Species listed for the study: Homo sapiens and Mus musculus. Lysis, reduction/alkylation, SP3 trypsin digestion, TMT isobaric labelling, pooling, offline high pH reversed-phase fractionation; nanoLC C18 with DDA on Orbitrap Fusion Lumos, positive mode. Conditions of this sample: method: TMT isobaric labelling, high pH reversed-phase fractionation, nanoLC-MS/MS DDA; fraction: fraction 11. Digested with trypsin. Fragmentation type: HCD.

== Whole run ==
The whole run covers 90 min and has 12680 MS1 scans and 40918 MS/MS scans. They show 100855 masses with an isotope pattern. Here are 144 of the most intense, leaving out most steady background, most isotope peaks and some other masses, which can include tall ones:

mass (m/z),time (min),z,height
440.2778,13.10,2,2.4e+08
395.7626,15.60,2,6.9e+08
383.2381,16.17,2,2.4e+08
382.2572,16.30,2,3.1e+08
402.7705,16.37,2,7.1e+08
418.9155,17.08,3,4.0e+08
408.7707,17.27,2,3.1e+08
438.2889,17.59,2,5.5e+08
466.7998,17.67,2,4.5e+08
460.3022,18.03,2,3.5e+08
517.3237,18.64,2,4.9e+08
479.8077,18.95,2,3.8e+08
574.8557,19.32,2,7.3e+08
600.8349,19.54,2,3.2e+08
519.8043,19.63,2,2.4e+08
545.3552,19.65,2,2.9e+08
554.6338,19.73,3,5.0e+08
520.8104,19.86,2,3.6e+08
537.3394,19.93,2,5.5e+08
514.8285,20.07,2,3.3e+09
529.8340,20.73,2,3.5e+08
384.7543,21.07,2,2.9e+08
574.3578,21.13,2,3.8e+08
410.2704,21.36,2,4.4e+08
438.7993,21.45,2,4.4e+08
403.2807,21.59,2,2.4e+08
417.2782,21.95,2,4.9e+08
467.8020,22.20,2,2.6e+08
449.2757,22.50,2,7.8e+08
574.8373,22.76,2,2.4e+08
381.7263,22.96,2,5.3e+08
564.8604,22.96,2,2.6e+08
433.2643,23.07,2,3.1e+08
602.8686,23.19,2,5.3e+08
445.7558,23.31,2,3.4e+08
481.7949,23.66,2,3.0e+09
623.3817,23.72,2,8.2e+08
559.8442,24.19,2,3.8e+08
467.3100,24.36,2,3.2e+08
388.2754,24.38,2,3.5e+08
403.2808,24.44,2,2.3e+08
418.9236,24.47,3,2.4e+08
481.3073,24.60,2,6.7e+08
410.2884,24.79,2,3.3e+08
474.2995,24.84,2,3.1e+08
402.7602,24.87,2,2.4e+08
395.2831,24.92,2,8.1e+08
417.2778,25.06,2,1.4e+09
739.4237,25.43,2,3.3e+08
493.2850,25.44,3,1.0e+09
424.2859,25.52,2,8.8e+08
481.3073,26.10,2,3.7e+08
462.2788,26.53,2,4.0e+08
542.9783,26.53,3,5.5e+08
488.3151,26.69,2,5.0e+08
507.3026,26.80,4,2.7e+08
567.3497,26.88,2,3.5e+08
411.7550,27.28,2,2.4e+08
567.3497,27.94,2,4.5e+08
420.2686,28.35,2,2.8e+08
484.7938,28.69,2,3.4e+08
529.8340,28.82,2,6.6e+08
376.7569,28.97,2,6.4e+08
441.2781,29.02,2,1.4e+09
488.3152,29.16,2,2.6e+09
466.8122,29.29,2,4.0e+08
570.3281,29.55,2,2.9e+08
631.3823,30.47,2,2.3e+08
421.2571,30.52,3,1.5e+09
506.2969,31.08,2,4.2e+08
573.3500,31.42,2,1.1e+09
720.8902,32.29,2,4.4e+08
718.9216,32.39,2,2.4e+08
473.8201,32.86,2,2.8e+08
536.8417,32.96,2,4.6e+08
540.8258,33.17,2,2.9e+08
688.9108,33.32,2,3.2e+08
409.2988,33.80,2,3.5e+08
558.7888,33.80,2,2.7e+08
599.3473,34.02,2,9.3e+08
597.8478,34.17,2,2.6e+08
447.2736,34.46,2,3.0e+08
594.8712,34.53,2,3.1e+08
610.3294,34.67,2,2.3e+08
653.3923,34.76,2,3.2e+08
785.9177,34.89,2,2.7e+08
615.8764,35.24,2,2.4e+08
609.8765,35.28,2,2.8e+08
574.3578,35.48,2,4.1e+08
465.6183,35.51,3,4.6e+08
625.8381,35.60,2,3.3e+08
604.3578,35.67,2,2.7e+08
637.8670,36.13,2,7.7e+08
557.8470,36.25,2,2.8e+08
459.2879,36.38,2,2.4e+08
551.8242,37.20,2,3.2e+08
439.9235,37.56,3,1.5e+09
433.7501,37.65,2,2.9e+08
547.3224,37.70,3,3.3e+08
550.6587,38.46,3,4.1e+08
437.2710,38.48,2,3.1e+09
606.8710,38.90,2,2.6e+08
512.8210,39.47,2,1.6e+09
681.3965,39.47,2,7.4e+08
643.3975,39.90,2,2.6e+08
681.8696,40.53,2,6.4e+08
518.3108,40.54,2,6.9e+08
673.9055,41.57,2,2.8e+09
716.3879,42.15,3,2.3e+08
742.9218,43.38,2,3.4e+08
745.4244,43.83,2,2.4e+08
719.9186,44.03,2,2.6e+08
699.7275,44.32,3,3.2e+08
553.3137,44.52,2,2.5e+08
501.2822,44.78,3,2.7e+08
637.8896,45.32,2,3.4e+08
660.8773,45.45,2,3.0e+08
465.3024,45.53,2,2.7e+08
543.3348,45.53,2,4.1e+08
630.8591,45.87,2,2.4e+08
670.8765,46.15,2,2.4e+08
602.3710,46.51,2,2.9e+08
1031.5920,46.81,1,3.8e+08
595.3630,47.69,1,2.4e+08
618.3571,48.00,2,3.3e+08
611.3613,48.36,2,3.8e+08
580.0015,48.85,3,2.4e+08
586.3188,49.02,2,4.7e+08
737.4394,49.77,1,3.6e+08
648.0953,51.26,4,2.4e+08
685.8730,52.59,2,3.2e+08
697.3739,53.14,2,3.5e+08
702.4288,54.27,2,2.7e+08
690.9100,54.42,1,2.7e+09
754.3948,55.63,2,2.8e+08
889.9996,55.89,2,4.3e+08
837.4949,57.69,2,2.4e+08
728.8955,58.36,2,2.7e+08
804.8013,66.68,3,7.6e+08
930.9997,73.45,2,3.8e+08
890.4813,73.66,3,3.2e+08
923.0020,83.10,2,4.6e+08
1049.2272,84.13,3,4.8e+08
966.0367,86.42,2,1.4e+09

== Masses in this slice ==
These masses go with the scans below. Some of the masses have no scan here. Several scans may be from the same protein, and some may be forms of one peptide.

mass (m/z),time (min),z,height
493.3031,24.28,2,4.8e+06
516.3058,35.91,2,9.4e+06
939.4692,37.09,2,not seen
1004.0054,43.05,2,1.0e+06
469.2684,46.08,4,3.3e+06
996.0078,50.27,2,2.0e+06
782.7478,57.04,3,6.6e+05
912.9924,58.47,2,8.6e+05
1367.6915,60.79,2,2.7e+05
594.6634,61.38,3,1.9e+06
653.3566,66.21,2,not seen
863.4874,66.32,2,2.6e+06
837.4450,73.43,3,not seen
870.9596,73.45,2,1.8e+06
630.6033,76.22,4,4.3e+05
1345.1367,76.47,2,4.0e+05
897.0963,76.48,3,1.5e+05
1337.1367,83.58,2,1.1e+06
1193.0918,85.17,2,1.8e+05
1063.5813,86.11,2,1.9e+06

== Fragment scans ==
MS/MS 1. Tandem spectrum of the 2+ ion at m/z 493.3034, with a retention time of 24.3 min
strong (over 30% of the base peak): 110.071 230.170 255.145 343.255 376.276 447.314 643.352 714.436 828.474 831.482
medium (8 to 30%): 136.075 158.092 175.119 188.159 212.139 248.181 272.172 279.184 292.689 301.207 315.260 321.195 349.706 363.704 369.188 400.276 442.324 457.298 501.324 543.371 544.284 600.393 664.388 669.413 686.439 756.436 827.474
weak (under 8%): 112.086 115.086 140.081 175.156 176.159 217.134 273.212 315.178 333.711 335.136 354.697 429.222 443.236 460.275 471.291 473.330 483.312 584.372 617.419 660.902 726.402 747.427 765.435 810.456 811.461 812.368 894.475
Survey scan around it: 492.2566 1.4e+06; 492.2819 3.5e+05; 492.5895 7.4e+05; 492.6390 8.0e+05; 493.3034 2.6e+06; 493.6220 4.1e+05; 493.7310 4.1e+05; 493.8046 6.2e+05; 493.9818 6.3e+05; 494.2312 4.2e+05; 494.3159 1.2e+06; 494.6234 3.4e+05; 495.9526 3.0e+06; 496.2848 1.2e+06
Proposed sequence: [TMT6plex]-IVTGNPR
Match probability: 0.95
Protein: Slit homolog 2 protein (Slit2, Q9R1B9) (or a close relative)
Assignments: imm(R-NH3) = 112.086; y1-NH3 = 158.092; y1 = 175.119; cleaved tag = 230.170; y2-NH3 = 255.145; y2 = 272.172; a1 = 315.260; b1 = 343.255; y3-NH3 = 369.188; b2 = 442.324; y4 = 443.236; b3 = 543.371; y5 = 544.284; b4 = 600.393; y6 = 643.352; a5 = 686.439; b5 = 714.436

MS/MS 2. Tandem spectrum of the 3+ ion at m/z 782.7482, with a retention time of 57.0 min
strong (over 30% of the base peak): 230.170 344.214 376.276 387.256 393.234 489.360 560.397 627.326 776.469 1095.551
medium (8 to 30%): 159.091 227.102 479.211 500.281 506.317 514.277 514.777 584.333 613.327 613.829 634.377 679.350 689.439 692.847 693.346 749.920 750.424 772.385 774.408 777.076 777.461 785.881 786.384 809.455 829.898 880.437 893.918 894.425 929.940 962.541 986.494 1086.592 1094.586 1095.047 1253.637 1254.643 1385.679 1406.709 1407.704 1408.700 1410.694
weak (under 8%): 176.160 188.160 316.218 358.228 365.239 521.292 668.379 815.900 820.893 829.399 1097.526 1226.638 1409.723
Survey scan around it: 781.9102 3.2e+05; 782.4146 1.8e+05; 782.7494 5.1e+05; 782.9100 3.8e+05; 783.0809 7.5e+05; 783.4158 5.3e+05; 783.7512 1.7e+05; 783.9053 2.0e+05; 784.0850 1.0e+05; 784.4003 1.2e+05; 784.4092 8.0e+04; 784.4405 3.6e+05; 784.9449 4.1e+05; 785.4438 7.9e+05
Proposed sequence: [TMT6plex]-NTRPGANSPEMWSEAIK[TMT6plex]
Match probability: 0.99
Protein: ATP-dependent RNA helicase DDX1 (Ddx1, Q91VR5)
Assignments: imm(W) = 159.091; cleaved tag = 230.170; a1 = 316.218; b1 = 344.214; y1 = 376.276; y2 = 489.360; b8++ = 514.277; b8++ M+1 = 514.777; y3 = 560.397; b3-NH3 = 584.333; b10++ = 627.326; y4 = 689.439; b11++ = 692.847; b11++ M+1 = 693.346; y5 = 776.469; parent-NH3+++ = 777.076; b12++ = 785.881; b12++ M+1 = 786.384; b6-NH3 = 809.455; y13-H2O++ = 815.900; b13-NH3++ = 820.893; b13++ = 829.399; b13++ M+1 = 829.898; b14++ = 893.918; y6 = 962.541; b10 = 1253.637; b10 M+1 = 1254.643; y10 = 1406.709; y10 M+1 = 1407.704; y10 M+2 = 1408.700

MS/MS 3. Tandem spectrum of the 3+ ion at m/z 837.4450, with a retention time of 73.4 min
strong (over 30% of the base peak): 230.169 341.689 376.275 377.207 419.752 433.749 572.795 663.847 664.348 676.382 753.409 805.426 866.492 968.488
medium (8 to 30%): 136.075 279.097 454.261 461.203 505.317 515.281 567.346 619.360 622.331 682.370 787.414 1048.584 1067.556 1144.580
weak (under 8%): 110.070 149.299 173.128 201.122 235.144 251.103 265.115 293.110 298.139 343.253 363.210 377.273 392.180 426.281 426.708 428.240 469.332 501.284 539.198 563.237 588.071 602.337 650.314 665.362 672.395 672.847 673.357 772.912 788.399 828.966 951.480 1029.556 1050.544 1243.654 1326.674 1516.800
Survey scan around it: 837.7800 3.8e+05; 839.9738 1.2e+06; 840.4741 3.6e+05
Proposed sequence: [TMT6plex]-SHLDAIYDVTVVYEGNEK[TMT6plex]
Match probability: 0.99
Protein: 1-acyl-sn-glycerol-3-phosphate acyltransferase epsilon (Agpat5, Q9D1E8)
Assignments: imm(H) = 110.070; imm(Y) = 136.075; int VT-CO = 173.128; int VT = 201.122; cleaved tag = 230.169; int YD-CO = 251.103; int YD = 279.097; b4++ = 341.689; y1 = 376.275; b5++ = 377.207; int IYD = 392.180; b6++ = 433.749; b2 = 454.261; y2 = 505.317; b7++ = 515.281; b3 = 567.346; b8++ = 572.795; y3-NH3 = 602.337; y3 = 619.360; b9++ = 622.331; b10-H2O++ = 663.847; b10-H2O++ M+1 = 664.348; b10++ = 672.847; y4 = 676.382; b4 = 682.370; b5 = 753.409; y5-H2O = 787.414; y5-NH3 = 788.399; y5 = 805.426; b6 = 866.492; y6 = 968.488; b7 = 1029.556; y7 = 1067.556; b8 = 1144.580; b9 = 1243.654

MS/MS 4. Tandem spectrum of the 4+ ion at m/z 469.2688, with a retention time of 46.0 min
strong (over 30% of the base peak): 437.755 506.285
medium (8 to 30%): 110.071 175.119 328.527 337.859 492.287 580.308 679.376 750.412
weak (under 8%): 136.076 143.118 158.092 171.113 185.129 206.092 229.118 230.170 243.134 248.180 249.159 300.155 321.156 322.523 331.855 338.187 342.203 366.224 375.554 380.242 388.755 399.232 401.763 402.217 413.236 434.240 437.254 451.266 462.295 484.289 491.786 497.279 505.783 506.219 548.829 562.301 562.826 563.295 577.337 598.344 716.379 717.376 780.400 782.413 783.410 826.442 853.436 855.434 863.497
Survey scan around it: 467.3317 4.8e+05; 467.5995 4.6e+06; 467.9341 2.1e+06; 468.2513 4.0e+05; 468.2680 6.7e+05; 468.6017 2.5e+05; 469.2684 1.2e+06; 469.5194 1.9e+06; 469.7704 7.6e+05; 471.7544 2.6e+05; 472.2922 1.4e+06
Proposed sequence: [TMT6plex]-GDK[TMT6plex]DHIAVELYR
Match probability: 0.99
Protein: Slit homolog 2 protein (Slit2, Q9R1B9)
Assignments: imm(H) = 110.071; imm(Y) = 136.076; int AV-CO = 143.118; y1-NH3 = 158.092; int AV = 171.113; y1 = 175.119; int IA = 185.129; int VE = 229.118; cleaved tag = 230.170; int EL = 243.134; int AVE = 300.155; y2-NH3 = 321.156; b5+++ = 337.859; int VEL = 342.203; b6+++ = 375.554; b3++ = 380.242; b7+++ = 399.232; b2 = 402.217; int IAVE = 413.236; y3-NH3 = 434.240; b4++ = 437.755; y3 = 451.266; b5-H2O++ = 497.279; b5++ = 506.285; y4-H2O = 562.301; b6++ = 562.826; y4 = 580.308; b7++ = 598.344; y5 = 679.376; y6 = 750.412; y7 = 863.497

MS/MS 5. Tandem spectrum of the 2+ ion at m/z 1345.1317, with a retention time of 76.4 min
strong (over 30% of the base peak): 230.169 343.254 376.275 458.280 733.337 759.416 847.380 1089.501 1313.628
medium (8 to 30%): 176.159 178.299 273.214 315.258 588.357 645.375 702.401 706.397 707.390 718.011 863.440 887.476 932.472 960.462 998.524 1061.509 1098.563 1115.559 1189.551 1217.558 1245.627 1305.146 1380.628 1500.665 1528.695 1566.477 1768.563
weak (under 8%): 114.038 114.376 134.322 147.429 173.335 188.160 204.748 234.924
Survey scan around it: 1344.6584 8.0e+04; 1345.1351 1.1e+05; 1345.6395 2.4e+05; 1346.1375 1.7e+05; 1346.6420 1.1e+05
Proposed sequence: [TMT6plex]-IDC[Carbamidomethyl]DNLEQYFM[Oxidation]QQGGGPDK[TMT6plex]
Match probability: 0.99
Protein: ATP-dependent RNA helicase DDX1 (Ddx1, Q91VR5)
Assignments: cleaved tag = 230.169; a1 = 315.258; b1 = 343.254; y1 = 376.275; b2 = 458.280; y3 = 588.357; y4 = 645.375; y5 = 702.401; b4 = 733.337; y6 = 759.416; b5 = 847.380; y7 = 887.476; a6 = 932.472; b6 = 960.462; a7 = 1061.509; b7 = 1089.501; b8 = 1217.558; b9 = 1380.628

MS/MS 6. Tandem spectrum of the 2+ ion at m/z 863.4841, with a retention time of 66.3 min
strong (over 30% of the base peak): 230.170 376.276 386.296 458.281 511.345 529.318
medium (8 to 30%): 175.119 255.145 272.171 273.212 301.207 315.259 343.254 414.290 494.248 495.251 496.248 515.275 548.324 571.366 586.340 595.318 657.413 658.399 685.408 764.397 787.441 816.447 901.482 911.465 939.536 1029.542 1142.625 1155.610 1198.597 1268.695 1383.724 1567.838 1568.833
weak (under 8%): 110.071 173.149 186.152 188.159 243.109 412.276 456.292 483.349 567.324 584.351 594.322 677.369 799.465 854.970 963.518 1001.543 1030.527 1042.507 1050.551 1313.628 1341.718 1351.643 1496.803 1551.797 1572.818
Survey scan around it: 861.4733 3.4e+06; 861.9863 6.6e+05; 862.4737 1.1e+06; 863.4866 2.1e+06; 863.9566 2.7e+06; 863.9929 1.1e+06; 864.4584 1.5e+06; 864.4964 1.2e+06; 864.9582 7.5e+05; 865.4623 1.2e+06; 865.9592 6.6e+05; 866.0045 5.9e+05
Proposed sequence: [TMT6plex]-LDLSENQIQAIPR
Match probability: 0.90
Protein: Slit homolog 2 protein (Slit2, Q9R1B9)
Assignments: y1 = 175.119; cleaved tag = 230.170; y2-NH3 = 255.145; y2 = 272.171; a1 = 315.259; b1 = 343.254; y4 = 456.292; b2 = 458.281; y5-NH3 = 567.324; b3 = 571.366; y5 = 584.351; b4 = 658.399; b5 = 787.441; parent-NH3++ = 854.970; b6 = 901.482; y8 = 939.536; a7 = 1001.543; b7 = 1029.542; b8 = 1142.625; y10 = 1155.610; y11 = 1268.695; b10 = 1341.718; y12 = 1383.724
Probable second peptide in the scan: [TMT6plex]-AIDGVMFSEGDK[TMT6plex] (2+), giving y1 = 376.276; b2 = 414.290; b3 = 529.318; y3 = 548.324; b4 = 586.340; y4 = 677.369; b5 = 685.408; y5 = 764.397; b6 = 816.447; y6 = 911.465; b7 = 963.518; y7 = 1042.507; b8 = 1050.551; y9 = 1198.597; y10 = 1313.628; b11 = 1351.643

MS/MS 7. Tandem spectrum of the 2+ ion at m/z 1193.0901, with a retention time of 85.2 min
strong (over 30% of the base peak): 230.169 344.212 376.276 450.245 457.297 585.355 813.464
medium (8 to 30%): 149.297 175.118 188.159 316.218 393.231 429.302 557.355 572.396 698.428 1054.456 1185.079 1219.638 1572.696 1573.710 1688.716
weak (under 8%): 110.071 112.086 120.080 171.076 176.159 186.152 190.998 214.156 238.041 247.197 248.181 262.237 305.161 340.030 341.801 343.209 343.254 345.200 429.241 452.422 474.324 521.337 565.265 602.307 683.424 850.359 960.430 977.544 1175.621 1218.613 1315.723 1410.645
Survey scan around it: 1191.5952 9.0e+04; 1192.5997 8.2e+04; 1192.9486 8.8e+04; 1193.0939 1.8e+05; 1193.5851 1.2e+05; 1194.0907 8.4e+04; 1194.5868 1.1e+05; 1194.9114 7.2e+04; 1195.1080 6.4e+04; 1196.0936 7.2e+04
Proposed sequence: [TMT6plex]-NLQLDYNQISC[Carbamidomethyl]IEDGAFR
Match probability: 0.99
Protein: Slit homolog 2 protein (Slit2, Q9R1B9)
Assignments: imm(R-NH3) = 112.086; imm(F) = 120.080; y1 = 175.118; cleaved tag = 230.169; y2-NH3 = 305.161; a1 = 316.218; b1 = 344.212; a2 = 429.302; y4 = 450.245; b2 = 457.297; a3 = 557.355; y5 = 565.265; b3 = 585.355; b4 = 698.428; b5 = 813.464; y9 = 1054.456; b8 = 1218.613; y13 = 1572.696

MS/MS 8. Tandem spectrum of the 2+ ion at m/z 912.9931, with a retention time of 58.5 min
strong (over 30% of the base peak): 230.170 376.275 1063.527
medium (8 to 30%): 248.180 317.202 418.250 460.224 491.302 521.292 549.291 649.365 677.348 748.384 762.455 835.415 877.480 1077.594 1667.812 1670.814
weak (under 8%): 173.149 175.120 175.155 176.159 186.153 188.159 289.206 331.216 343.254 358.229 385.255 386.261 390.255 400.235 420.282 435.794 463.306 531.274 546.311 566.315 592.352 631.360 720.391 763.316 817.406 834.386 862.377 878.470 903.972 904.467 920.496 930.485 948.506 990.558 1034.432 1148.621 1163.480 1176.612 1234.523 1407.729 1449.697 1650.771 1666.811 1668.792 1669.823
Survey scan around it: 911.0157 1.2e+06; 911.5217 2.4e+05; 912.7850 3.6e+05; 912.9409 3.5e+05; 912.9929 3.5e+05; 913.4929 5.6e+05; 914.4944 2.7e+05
Proposed sequence: [TMT6plex]-STMQASLDLGTDK[TMT6plex]
Match probability: 0.99
Protein: ATP-dependent RNA helicase DDX1 (Ddx1, Q91VR5)
Assignments: cleaved tag = 230.170; a1 = 289.206; b1 = 317.202; y1 = 376.275; a2 = 390.255; b2-H2O = 400.235; b2 = 418.250; y2 = 491.302; a3 = 521.292; b3-H2O = 531.274; b3 = 549.291; y3 = 592.352; y4-H2O = 631.360; y4 = 649.365; b4 = 677.348; a5 = 720.391; b5 = 748.384; y5 = 762.455; b6-H2O = 817.406; b6 = 835.415; y6 = 877.480; b7-H2O = 930.485; b7 = 948.506; y7 = 990.558; b8 = 1063.527; y8 = 1077.594; y9 = 1148.621; b9 = 1176.612; y11 = 1407.729; b12 = 1449.697

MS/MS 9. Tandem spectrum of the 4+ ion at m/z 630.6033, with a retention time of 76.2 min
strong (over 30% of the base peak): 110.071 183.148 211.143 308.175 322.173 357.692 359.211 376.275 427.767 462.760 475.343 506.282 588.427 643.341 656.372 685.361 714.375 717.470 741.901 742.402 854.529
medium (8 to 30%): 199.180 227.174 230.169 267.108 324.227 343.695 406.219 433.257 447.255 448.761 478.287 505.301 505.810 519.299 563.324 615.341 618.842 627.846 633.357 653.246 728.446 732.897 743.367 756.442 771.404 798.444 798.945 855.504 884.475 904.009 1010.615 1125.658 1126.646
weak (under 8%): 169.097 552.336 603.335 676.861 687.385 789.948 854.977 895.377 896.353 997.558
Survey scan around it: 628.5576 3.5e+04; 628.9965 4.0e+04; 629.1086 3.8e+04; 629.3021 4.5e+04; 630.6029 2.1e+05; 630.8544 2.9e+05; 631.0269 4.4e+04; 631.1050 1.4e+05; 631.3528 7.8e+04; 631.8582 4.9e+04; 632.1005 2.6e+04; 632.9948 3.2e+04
Proposed sequence: no reliable match

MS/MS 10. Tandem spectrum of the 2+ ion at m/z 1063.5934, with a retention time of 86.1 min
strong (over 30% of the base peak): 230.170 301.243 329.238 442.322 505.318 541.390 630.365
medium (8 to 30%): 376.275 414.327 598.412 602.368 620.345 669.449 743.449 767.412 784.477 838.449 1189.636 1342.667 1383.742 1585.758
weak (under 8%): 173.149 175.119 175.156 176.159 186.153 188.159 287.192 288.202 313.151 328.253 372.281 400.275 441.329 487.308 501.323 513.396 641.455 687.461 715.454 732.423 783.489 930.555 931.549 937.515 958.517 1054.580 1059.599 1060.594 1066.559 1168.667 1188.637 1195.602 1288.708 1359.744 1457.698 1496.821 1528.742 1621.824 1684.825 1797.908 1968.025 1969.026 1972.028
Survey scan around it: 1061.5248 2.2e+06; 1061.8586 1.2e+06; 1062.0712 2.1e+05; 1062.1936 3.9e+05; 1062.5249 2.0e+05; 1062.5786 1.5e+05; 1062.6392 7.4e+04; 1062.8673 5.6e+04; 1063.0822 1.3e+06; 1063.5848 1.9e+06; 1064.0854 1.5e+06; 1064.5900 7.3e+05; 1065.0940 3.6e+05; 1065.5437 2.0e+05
Proposed sequence: [TMT6plex]-GLTEIPTNLPETITEIR
Match probability: 0.90
Protein: Slit homolog 2 protein (Slit2, Q9R1B9)
Assignments: y1 = 175.119; cleaved tag = 230.170; b1 = 287.192; y2 = 288.202; a2 = 372.281; b2 = 400.275; b3 = 501.323; a4 = 602.368; b4 = 630.365; a5 = 715.454; y6 = 732.423; b5 = 743.449; y8 = 958.517; b9 = 1168.667; y12 = 1383.742; y13 = 1496.821
Probable second peptide in the scan: [TMT6plex]-VLVGANFEEVAFDEK[TMT6plex] (2+), giving y1 = 376.275; b2 = 442.322; y2 = 505.318; b3 = 541.390; b4 = 598.412; y3 = 620.345; b5 = 669.449; y4 = 767.412; b6 = 783.489; y5 = 838.449; b7 = 930.555; y6 = 937.515; b8 = 1059.599; y7 = 1066.559; b9 = 1188.637; y8 = 1195.602; y9 = 1342.667

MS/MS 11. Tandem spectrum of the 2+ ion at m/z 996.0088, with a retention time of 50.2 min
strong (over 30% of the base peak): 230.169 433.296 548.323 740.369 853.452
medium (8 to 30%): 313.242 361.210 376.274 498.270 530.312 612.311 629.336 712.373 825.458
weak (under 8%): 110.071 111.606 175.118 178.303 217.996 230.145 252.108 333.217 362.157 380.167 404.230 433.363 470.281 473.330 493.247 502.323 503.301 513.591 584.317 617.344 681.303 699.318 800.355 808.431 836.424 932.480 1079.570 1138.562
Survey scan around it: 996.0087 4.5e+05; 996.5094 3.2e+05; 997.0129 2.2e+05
Proposed sequence: [TMT6plex]-MHNQIPQITC[Trioxidation]DGK[TMT6plex]
Match probability: 0.90
Protein: ATP-dependent RNA helicase DDX1 (Ddx1, Q91VR5)
Assignments: imm(H) = 110.071; cleaved tag = 230.169; int HN = 252.108; a1 = 333.217; b1 = 361.210; y1 = 376.274; int HNQ = 380.167; y2 = 433.296; int HNQI = 493.247; b2 = 498.270; y3-H2O = 530.312; y3 = 548.323; a3 = 584.317; b3 = 612.311; y4-H2O = 681.303; y4 = 699.318; a4 = 712.373; b4 = 740.369; a5 = 825.458; b5-NH3 = 836.424; b5 = 853.452; y8 = 1138.562

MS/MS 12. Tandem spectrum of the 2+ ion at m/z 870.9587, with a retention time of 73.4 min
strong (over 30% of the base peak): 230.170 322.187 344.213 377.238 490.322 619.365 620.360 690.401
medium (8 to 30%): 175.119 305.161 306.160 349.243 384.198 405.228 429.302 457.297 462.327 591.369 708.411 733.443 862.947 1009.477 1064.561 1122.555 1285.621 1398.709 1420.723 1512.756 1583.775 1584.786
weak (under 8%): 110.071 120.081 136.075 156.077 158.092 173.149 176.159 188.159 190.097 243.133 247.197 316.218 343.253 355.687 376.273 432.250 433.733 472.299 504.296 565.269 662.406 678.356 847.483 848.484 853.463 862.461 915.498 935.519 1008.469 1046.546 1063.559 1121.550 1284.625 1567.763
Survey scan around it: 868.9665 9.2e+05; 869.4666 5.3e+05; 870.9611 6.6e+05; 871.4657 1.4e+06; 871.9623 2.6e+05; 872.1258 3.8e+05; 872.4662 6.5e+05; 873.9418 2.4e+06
Proposed sequence: [TMT6plex]-NLYINSELQDFR
Match probability: 0.99
Protein: Slit homolog 2 protein (Slit2, Q9R1B9)
Assignments: imm(F) = 120.081; imm(Y) = 136.075; y1-NH3 = 158.092; y1 = 175.119; cleaved tag = 230.170; y2-NH3 = 305.161; a1 = 316.218; y2 = 322.187; b1 = 344.213; a2 = 429.302; b2 = 457.297; y4 = 565.269; b3 = 620.360; y5 = 678.356; b4 = 733.443; b5 = 847.483; b5 M+1 = 848.484; y8 = 1008.469; b7 = 1063.559; y9 = 1121.550; y10 = 1284.625

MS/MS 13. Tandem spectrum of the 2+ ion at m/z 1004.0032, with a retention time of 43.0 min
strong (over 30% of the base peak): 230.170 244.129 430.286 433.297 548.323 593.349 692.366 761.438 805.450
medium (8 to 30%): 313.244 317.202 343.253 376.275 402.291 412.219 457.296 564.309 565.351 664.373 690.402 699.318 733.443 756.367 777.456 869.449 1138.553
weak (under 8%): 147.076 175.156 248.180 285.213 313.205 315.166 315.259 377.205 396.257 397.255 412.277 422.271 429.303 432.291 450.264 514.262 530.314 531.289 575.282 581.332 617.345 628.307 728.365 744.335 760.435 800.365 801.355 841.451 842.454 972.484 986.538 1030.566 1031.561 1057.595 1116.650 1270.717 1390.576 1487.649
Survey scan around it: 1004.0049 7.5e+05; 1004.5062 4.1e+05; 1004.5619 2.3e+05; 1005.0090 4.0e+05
Compared with scan 11, the neutral mass is about 15.99 Da heavier. Recurring here: that scan's y1, y2, y3, y4 and y8. Moved by the same mass: scan 11's b1 to 377.205, b2 to 514.262, b3 to 628.307, b4 to 756.367, b5 to 869.449.
Proposed sequence: [TMT6plex]-M[Oxidation]HNQIPQITC[Trioxidation]DGK[TMT6plex]
Match probability: 0.90
Protein: ATP-dependent RNA helicase DDX1 (Ddx1, Q91VR5)
Assignments: cleaved tag = 230.170; y1 = 376.275; b1 = 377.205; y2 = 433.297; b2-CH4SO = 450.264; b2 = 514.262; y3-H2O = 530.314; y3 = 548.323; b3-CH4SO = 564.309; b3 = 628.307; b4-CH4SO = 692.366; y4 = 699.318; a4 = 728.365; b4 = 756.367; y5 = 800.365; b5-CH4SO = 805.450; a5 = 841.451; b5 = 869.449; b7-CH4SO = 1030.566; y8 = 1138.553

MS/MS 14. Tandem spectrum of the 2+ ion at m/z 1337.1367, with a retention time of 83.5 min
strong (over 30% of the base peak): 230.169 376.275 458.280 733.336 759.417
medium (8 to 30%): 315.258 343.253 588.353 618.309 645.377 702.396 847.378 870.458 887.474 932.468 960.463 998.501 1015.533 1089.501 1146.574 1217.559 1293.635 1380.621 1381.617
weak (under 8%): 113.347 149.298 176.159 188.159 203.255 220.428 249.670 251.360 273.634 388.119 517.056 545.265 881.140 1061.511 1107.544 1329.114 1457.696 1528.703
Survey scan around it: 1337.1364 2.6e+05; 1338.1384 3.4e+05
Relative to scan 5, the neutral mass is about 15.99 Da lighter. Shared peaks include scan 5's b8, b9, y1, y3, y4, y5, y6 and y7.
Proposed sequence: [TMT6plex]-IDC[Carbamidomethyl]DNLEQYFMQQGGGPDK[TMT6plex]
Match probability: 0.99
Protein: ATP-dependent RNA helicase DDX1 (Ddx1, Q91VR5)
Assignments: cleaved tag = 230.169; a1 = 315.258; b1 = 343.253; y1 = 376.275; b2 = 458.280; y3 = 588.353; b3 = 618.309; y4 = 645.377; y5 = 702.396; b4 = 733.336; y6 = 759.417; b5 = 847.378; y7 = 887.474; a6 = 932.468; b6 = 960.463; y8-NH3 = 998.501; y8 = 1015.533; a7 = 1061.511; b7 = 1089.501; y9 = 1146.574; b8 = 1217.559; y10 = 1293.635; b9 = 1380.621; b9 M+1 = 1381.617

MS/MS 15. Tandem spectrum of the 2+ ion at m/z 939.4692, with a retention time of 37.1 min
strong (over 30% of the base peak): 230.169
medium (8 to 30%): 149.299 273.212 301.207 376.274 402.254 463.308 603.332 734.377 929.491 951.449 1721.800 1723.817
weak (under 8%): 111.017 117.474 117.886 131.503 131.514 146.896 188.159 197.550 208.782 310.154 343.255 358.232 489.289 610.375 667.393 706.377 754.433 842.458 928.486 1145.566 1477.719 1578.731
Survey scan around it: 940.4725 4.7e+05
Proposed sequence: [TMT6plex]-ATSGGMSESSSGFSK[TMT6plex]
Match probability: 0.99
Protein: Serine/threonine-protein kinase Chk1 (Chek1, O35280)
Assignments: cleaved tag = 230.169; a1 = 273.212; b1 = 301.207; y1 = 376.274; b2 = 402.254; y2 = 463.308; b3 = 489.289; b5 = 603.332; y3 = 610.375; y4 = 667.393; a6 = 706.377; b6 = 734.377; y5 = 754.433; y7 = 928.486

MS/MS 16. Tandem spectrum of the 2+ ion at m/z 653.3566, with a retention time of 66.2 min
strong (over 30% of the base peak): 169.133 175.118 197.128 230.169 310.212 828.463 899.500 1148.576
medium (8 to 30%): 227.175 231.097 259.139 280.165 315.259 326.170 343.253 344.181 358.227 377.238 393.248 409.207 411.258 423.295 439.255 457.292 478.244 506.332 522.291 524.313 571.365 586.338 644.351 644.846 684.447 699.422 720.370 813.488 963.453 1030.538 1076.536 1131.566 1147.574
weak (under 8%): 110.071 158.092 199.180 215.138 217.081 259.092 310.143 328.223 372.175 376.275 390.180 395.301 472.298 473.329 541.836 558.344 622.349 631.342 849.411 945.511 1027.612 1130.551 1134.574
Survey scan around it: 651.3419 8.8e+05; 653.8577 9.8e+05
Proposed sequence: [TMT6plex]-LNELEAMTR
Match probability: 0.98
Protein: Lysine-specific demethylase 5A (Kdm5a, Q3UXZ9)
Assignments: y1-NH3 = 158.092; y1 = 175.118; cleaved tag = 230.169; y2-NH3 = 259.139; a1 = 315.259; b1 = 343.253; int ELE = 372.175; y3-NH3 = 390.180; b2 = 457.292; y4 = 478.244; a3 = 558.344; b3 = 586.338; parent-H2O++ = 644.351; parent-NH3++ = 644.846; b4 = 699.422; y6 = 720.370; b5 = 828.463; y7 = 849.411; b6 = 899.500; y8 = 963.453; b7 = 1030.538

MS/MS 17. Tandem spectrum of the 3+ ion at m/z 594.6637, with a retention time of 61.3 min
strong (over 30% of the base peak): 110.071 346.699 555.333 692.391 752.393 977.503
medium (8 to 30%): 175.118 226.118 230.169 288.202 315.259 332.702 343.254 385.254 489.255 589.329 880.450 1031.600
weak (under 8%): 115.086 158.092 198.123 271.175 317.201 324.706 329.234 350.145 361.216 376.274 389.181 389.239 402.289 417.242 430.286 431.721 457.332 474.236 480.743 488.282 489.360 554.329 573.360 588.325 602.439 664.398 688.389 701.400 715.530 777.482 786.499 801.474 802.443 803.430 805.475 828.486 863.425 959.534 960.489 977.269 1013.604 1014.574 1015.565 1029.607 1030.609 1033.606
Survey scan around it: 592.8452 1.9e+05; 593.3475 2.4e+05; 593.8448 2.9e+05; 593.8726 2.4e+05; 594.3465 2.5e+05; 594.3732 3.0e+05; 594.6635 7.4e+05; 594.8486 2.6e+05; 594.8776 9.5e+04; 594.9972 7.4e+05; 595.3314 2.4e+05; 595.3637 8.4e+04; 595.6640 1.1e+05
Proposed sequence: [TMT6plex]-IPDHIPQYTAELR
Match probability: 0.99
Protein: Slit homolog 2 protein (Slit2, Q9R1B9)
Assignments: imm(H) = 110.071; y1-NH3 = 158.092; y1 = 175.118; int PQ-CO = 198.123; int PQ = 226.118; cleaved tag = 230.169; y2-NH3 = 271.175; y2 = 288.202; a1 = 315.259; b1 = 343.254; b4++ = 346.699; int PDH = 350.145; int PQY = 389.181; y3 = 417.242; y7-H2O++ = 431.721; y8-NH3++ = 480.743; y4 = 488.282; y8++ = 489.255; b3 = 555.333; b8-H2O++ = 588.325; y5 = 589.329; a4 = 664.398; b4 = 692.391; y6 = 752.393; a5 = 777.482; b5 = 805.475; y7-NH3 = 863.425; y7 = 880.450; y8 = 977.503

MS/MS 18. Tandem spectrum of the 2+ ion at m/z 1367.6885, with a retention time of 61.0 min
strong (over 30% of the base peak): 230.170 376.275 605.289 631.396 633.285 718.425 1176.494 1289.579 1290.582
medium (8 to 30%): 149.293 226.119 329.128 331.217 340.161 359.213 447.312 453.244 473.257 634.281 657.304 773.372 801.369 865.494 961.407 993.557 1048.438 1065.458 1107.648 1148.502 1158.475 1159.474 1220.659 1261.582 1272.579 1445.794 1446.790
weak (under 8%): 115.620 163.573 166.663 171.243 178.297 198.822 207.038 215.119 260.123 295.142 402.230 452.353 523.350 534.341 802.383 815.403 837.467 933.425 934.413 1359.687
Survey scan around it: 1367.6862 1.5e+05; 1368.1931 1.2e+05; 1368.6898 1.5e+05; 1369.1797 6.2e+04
Proposed sequence: [TMT6plex]-ENC[Carbamidomethyl]PAC[Carbamidomethyl]SQLPQNIQFSPSAK[TMT6plex]
Match probability: 0.99
Protein: NEDD8-activating enzyme E1 catalytic subunit (Uba3, Q8C878)
Assignments: int PQ = 226.119; cleaved tag = 230.170; int C[Carbamidomethyl]PA = 329.128; a1 = 331.217; int PQN = 340.161; b1 = 359.213; y1 = 376.275; y2 = 447.312; int LPQN = 453.244; b2 = 473.257; y3 = 534.341; a3 = 605.289; y4 = 631.396; b3 = 633.285; int PAC[Carbamidomethyl]SQL = 657.304; y5 = 718.425; b5 = 801.369; y6 = 865.494; b6 = 961.407; y7 = 993.557; b7 = 1048.438; a8 = 1148.502; b8-H2O = 1158.475; b8-NH3 = 1159.474; b8 = 1176.494; a9 = 1261.582; b9 = 1289.579; b9 M+1 = 1290.582; y11 = 1445.794; y11 M+1 = 1446.790

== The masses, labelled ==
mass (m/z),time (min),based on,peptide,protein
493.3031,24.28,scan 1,[TMT6plex]-IVTGNPR,Slit2 (or a close relative)
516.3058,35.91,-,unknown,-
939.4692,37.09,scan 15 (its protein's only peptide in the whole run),[TMT6plex]-ATSGGMSESSSGFSK[TMT6plex],Chek1 (rests on one peptide)
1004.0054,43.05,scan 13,[TMT6plex]-M[Oxidation]HNQIPQITC[Trioxidation]DGK[TMT6plex],Ddx1
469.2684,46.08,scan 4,[TMT6plex]-GDK[TMT6plex]DHIAVELYR,Slit2
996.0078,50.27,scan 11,[TMT6plex]-MHNQIPQITC[Trioxidation]DGK[TMT6plex],Ddx1
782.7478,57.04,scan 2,[TMT6plex]-NTRPGANSPEMWSEAIK[TMT6plex],Ddx1
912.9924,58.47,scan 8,[TMT6plex]-STMQASLDLGTDK[TMT6plex],Ddx1
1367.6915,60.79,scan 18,[TMT6plex]-ENC[Carbamidomethyl]PAC[Carbamidomethyl]SQLPQNIQFSPSAK[TMT6plex],Uba3
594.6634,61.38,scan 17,[TMT6plex]-IPDHIPQYTAELR,Slit2
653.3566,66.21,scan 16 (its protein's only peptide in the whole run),[TMT6plex]-LNELEAMTR,Kdm5a (rests on one peptide)
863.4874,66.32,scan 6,[TMT6plex]-LDLSENQIQAIPR,Slit2
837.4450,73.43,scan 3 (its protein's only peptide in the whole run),[TMT6plex]-SHLDAIYDVTVVYEGNEK[TMT6plex],Agpat5 (rests on one peptide)
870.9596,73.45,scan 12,[TMT6plex]-NLYINSELQDFR,Slit2
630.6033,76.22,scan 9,unknown,-
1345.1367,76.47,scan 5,[TMT6plex]-IDC[Carbamidomethyl]DNLEQYFM[Oxidation]QQGGGPDK[TMT6plex],Ddx1
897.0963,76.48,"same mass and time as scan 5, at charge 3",[TMT6plex]-IDC[Carbamidomethyl]DNLEQYFM[Oxidation]QQGGGPDK[TMT6plex],Ddx1
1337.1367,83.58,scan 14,[TMT6plex]-IDC[Carbamidomethyl]DNLEQYFMQQGGGPDK[TMT6plex],Ddx1
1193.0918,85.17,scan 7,[TMT6plex]-NLQLDYNQISC[Carbamidomethyl]IEDGAFR,Slit2
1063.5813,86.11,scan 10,[TMT6plex]-GLTEIPTNLPETITEIR,Slit2

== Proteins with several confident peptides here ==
- Scans 1, 4, 6, 7, 10, 12 and 17: 7 peptides of Slit homolog 2 protein (Slit2, Q9R1B9). These scans cover residues 132-144, 155-172, 290-306, 519-531, 676-682, 1193-1204 and 1302-1313 of its 1521 residues. 1 of the peptides could also come from a close relative.
- Scans 2, 5, 8, 11, 13 and 14: 4 peptides of ATP-dependent RNA helicase DDX1 (Ddx1, Q91VR5). These scans cover residues 150-162, 387-399, 474-490 and 517-535 of its 740 residues.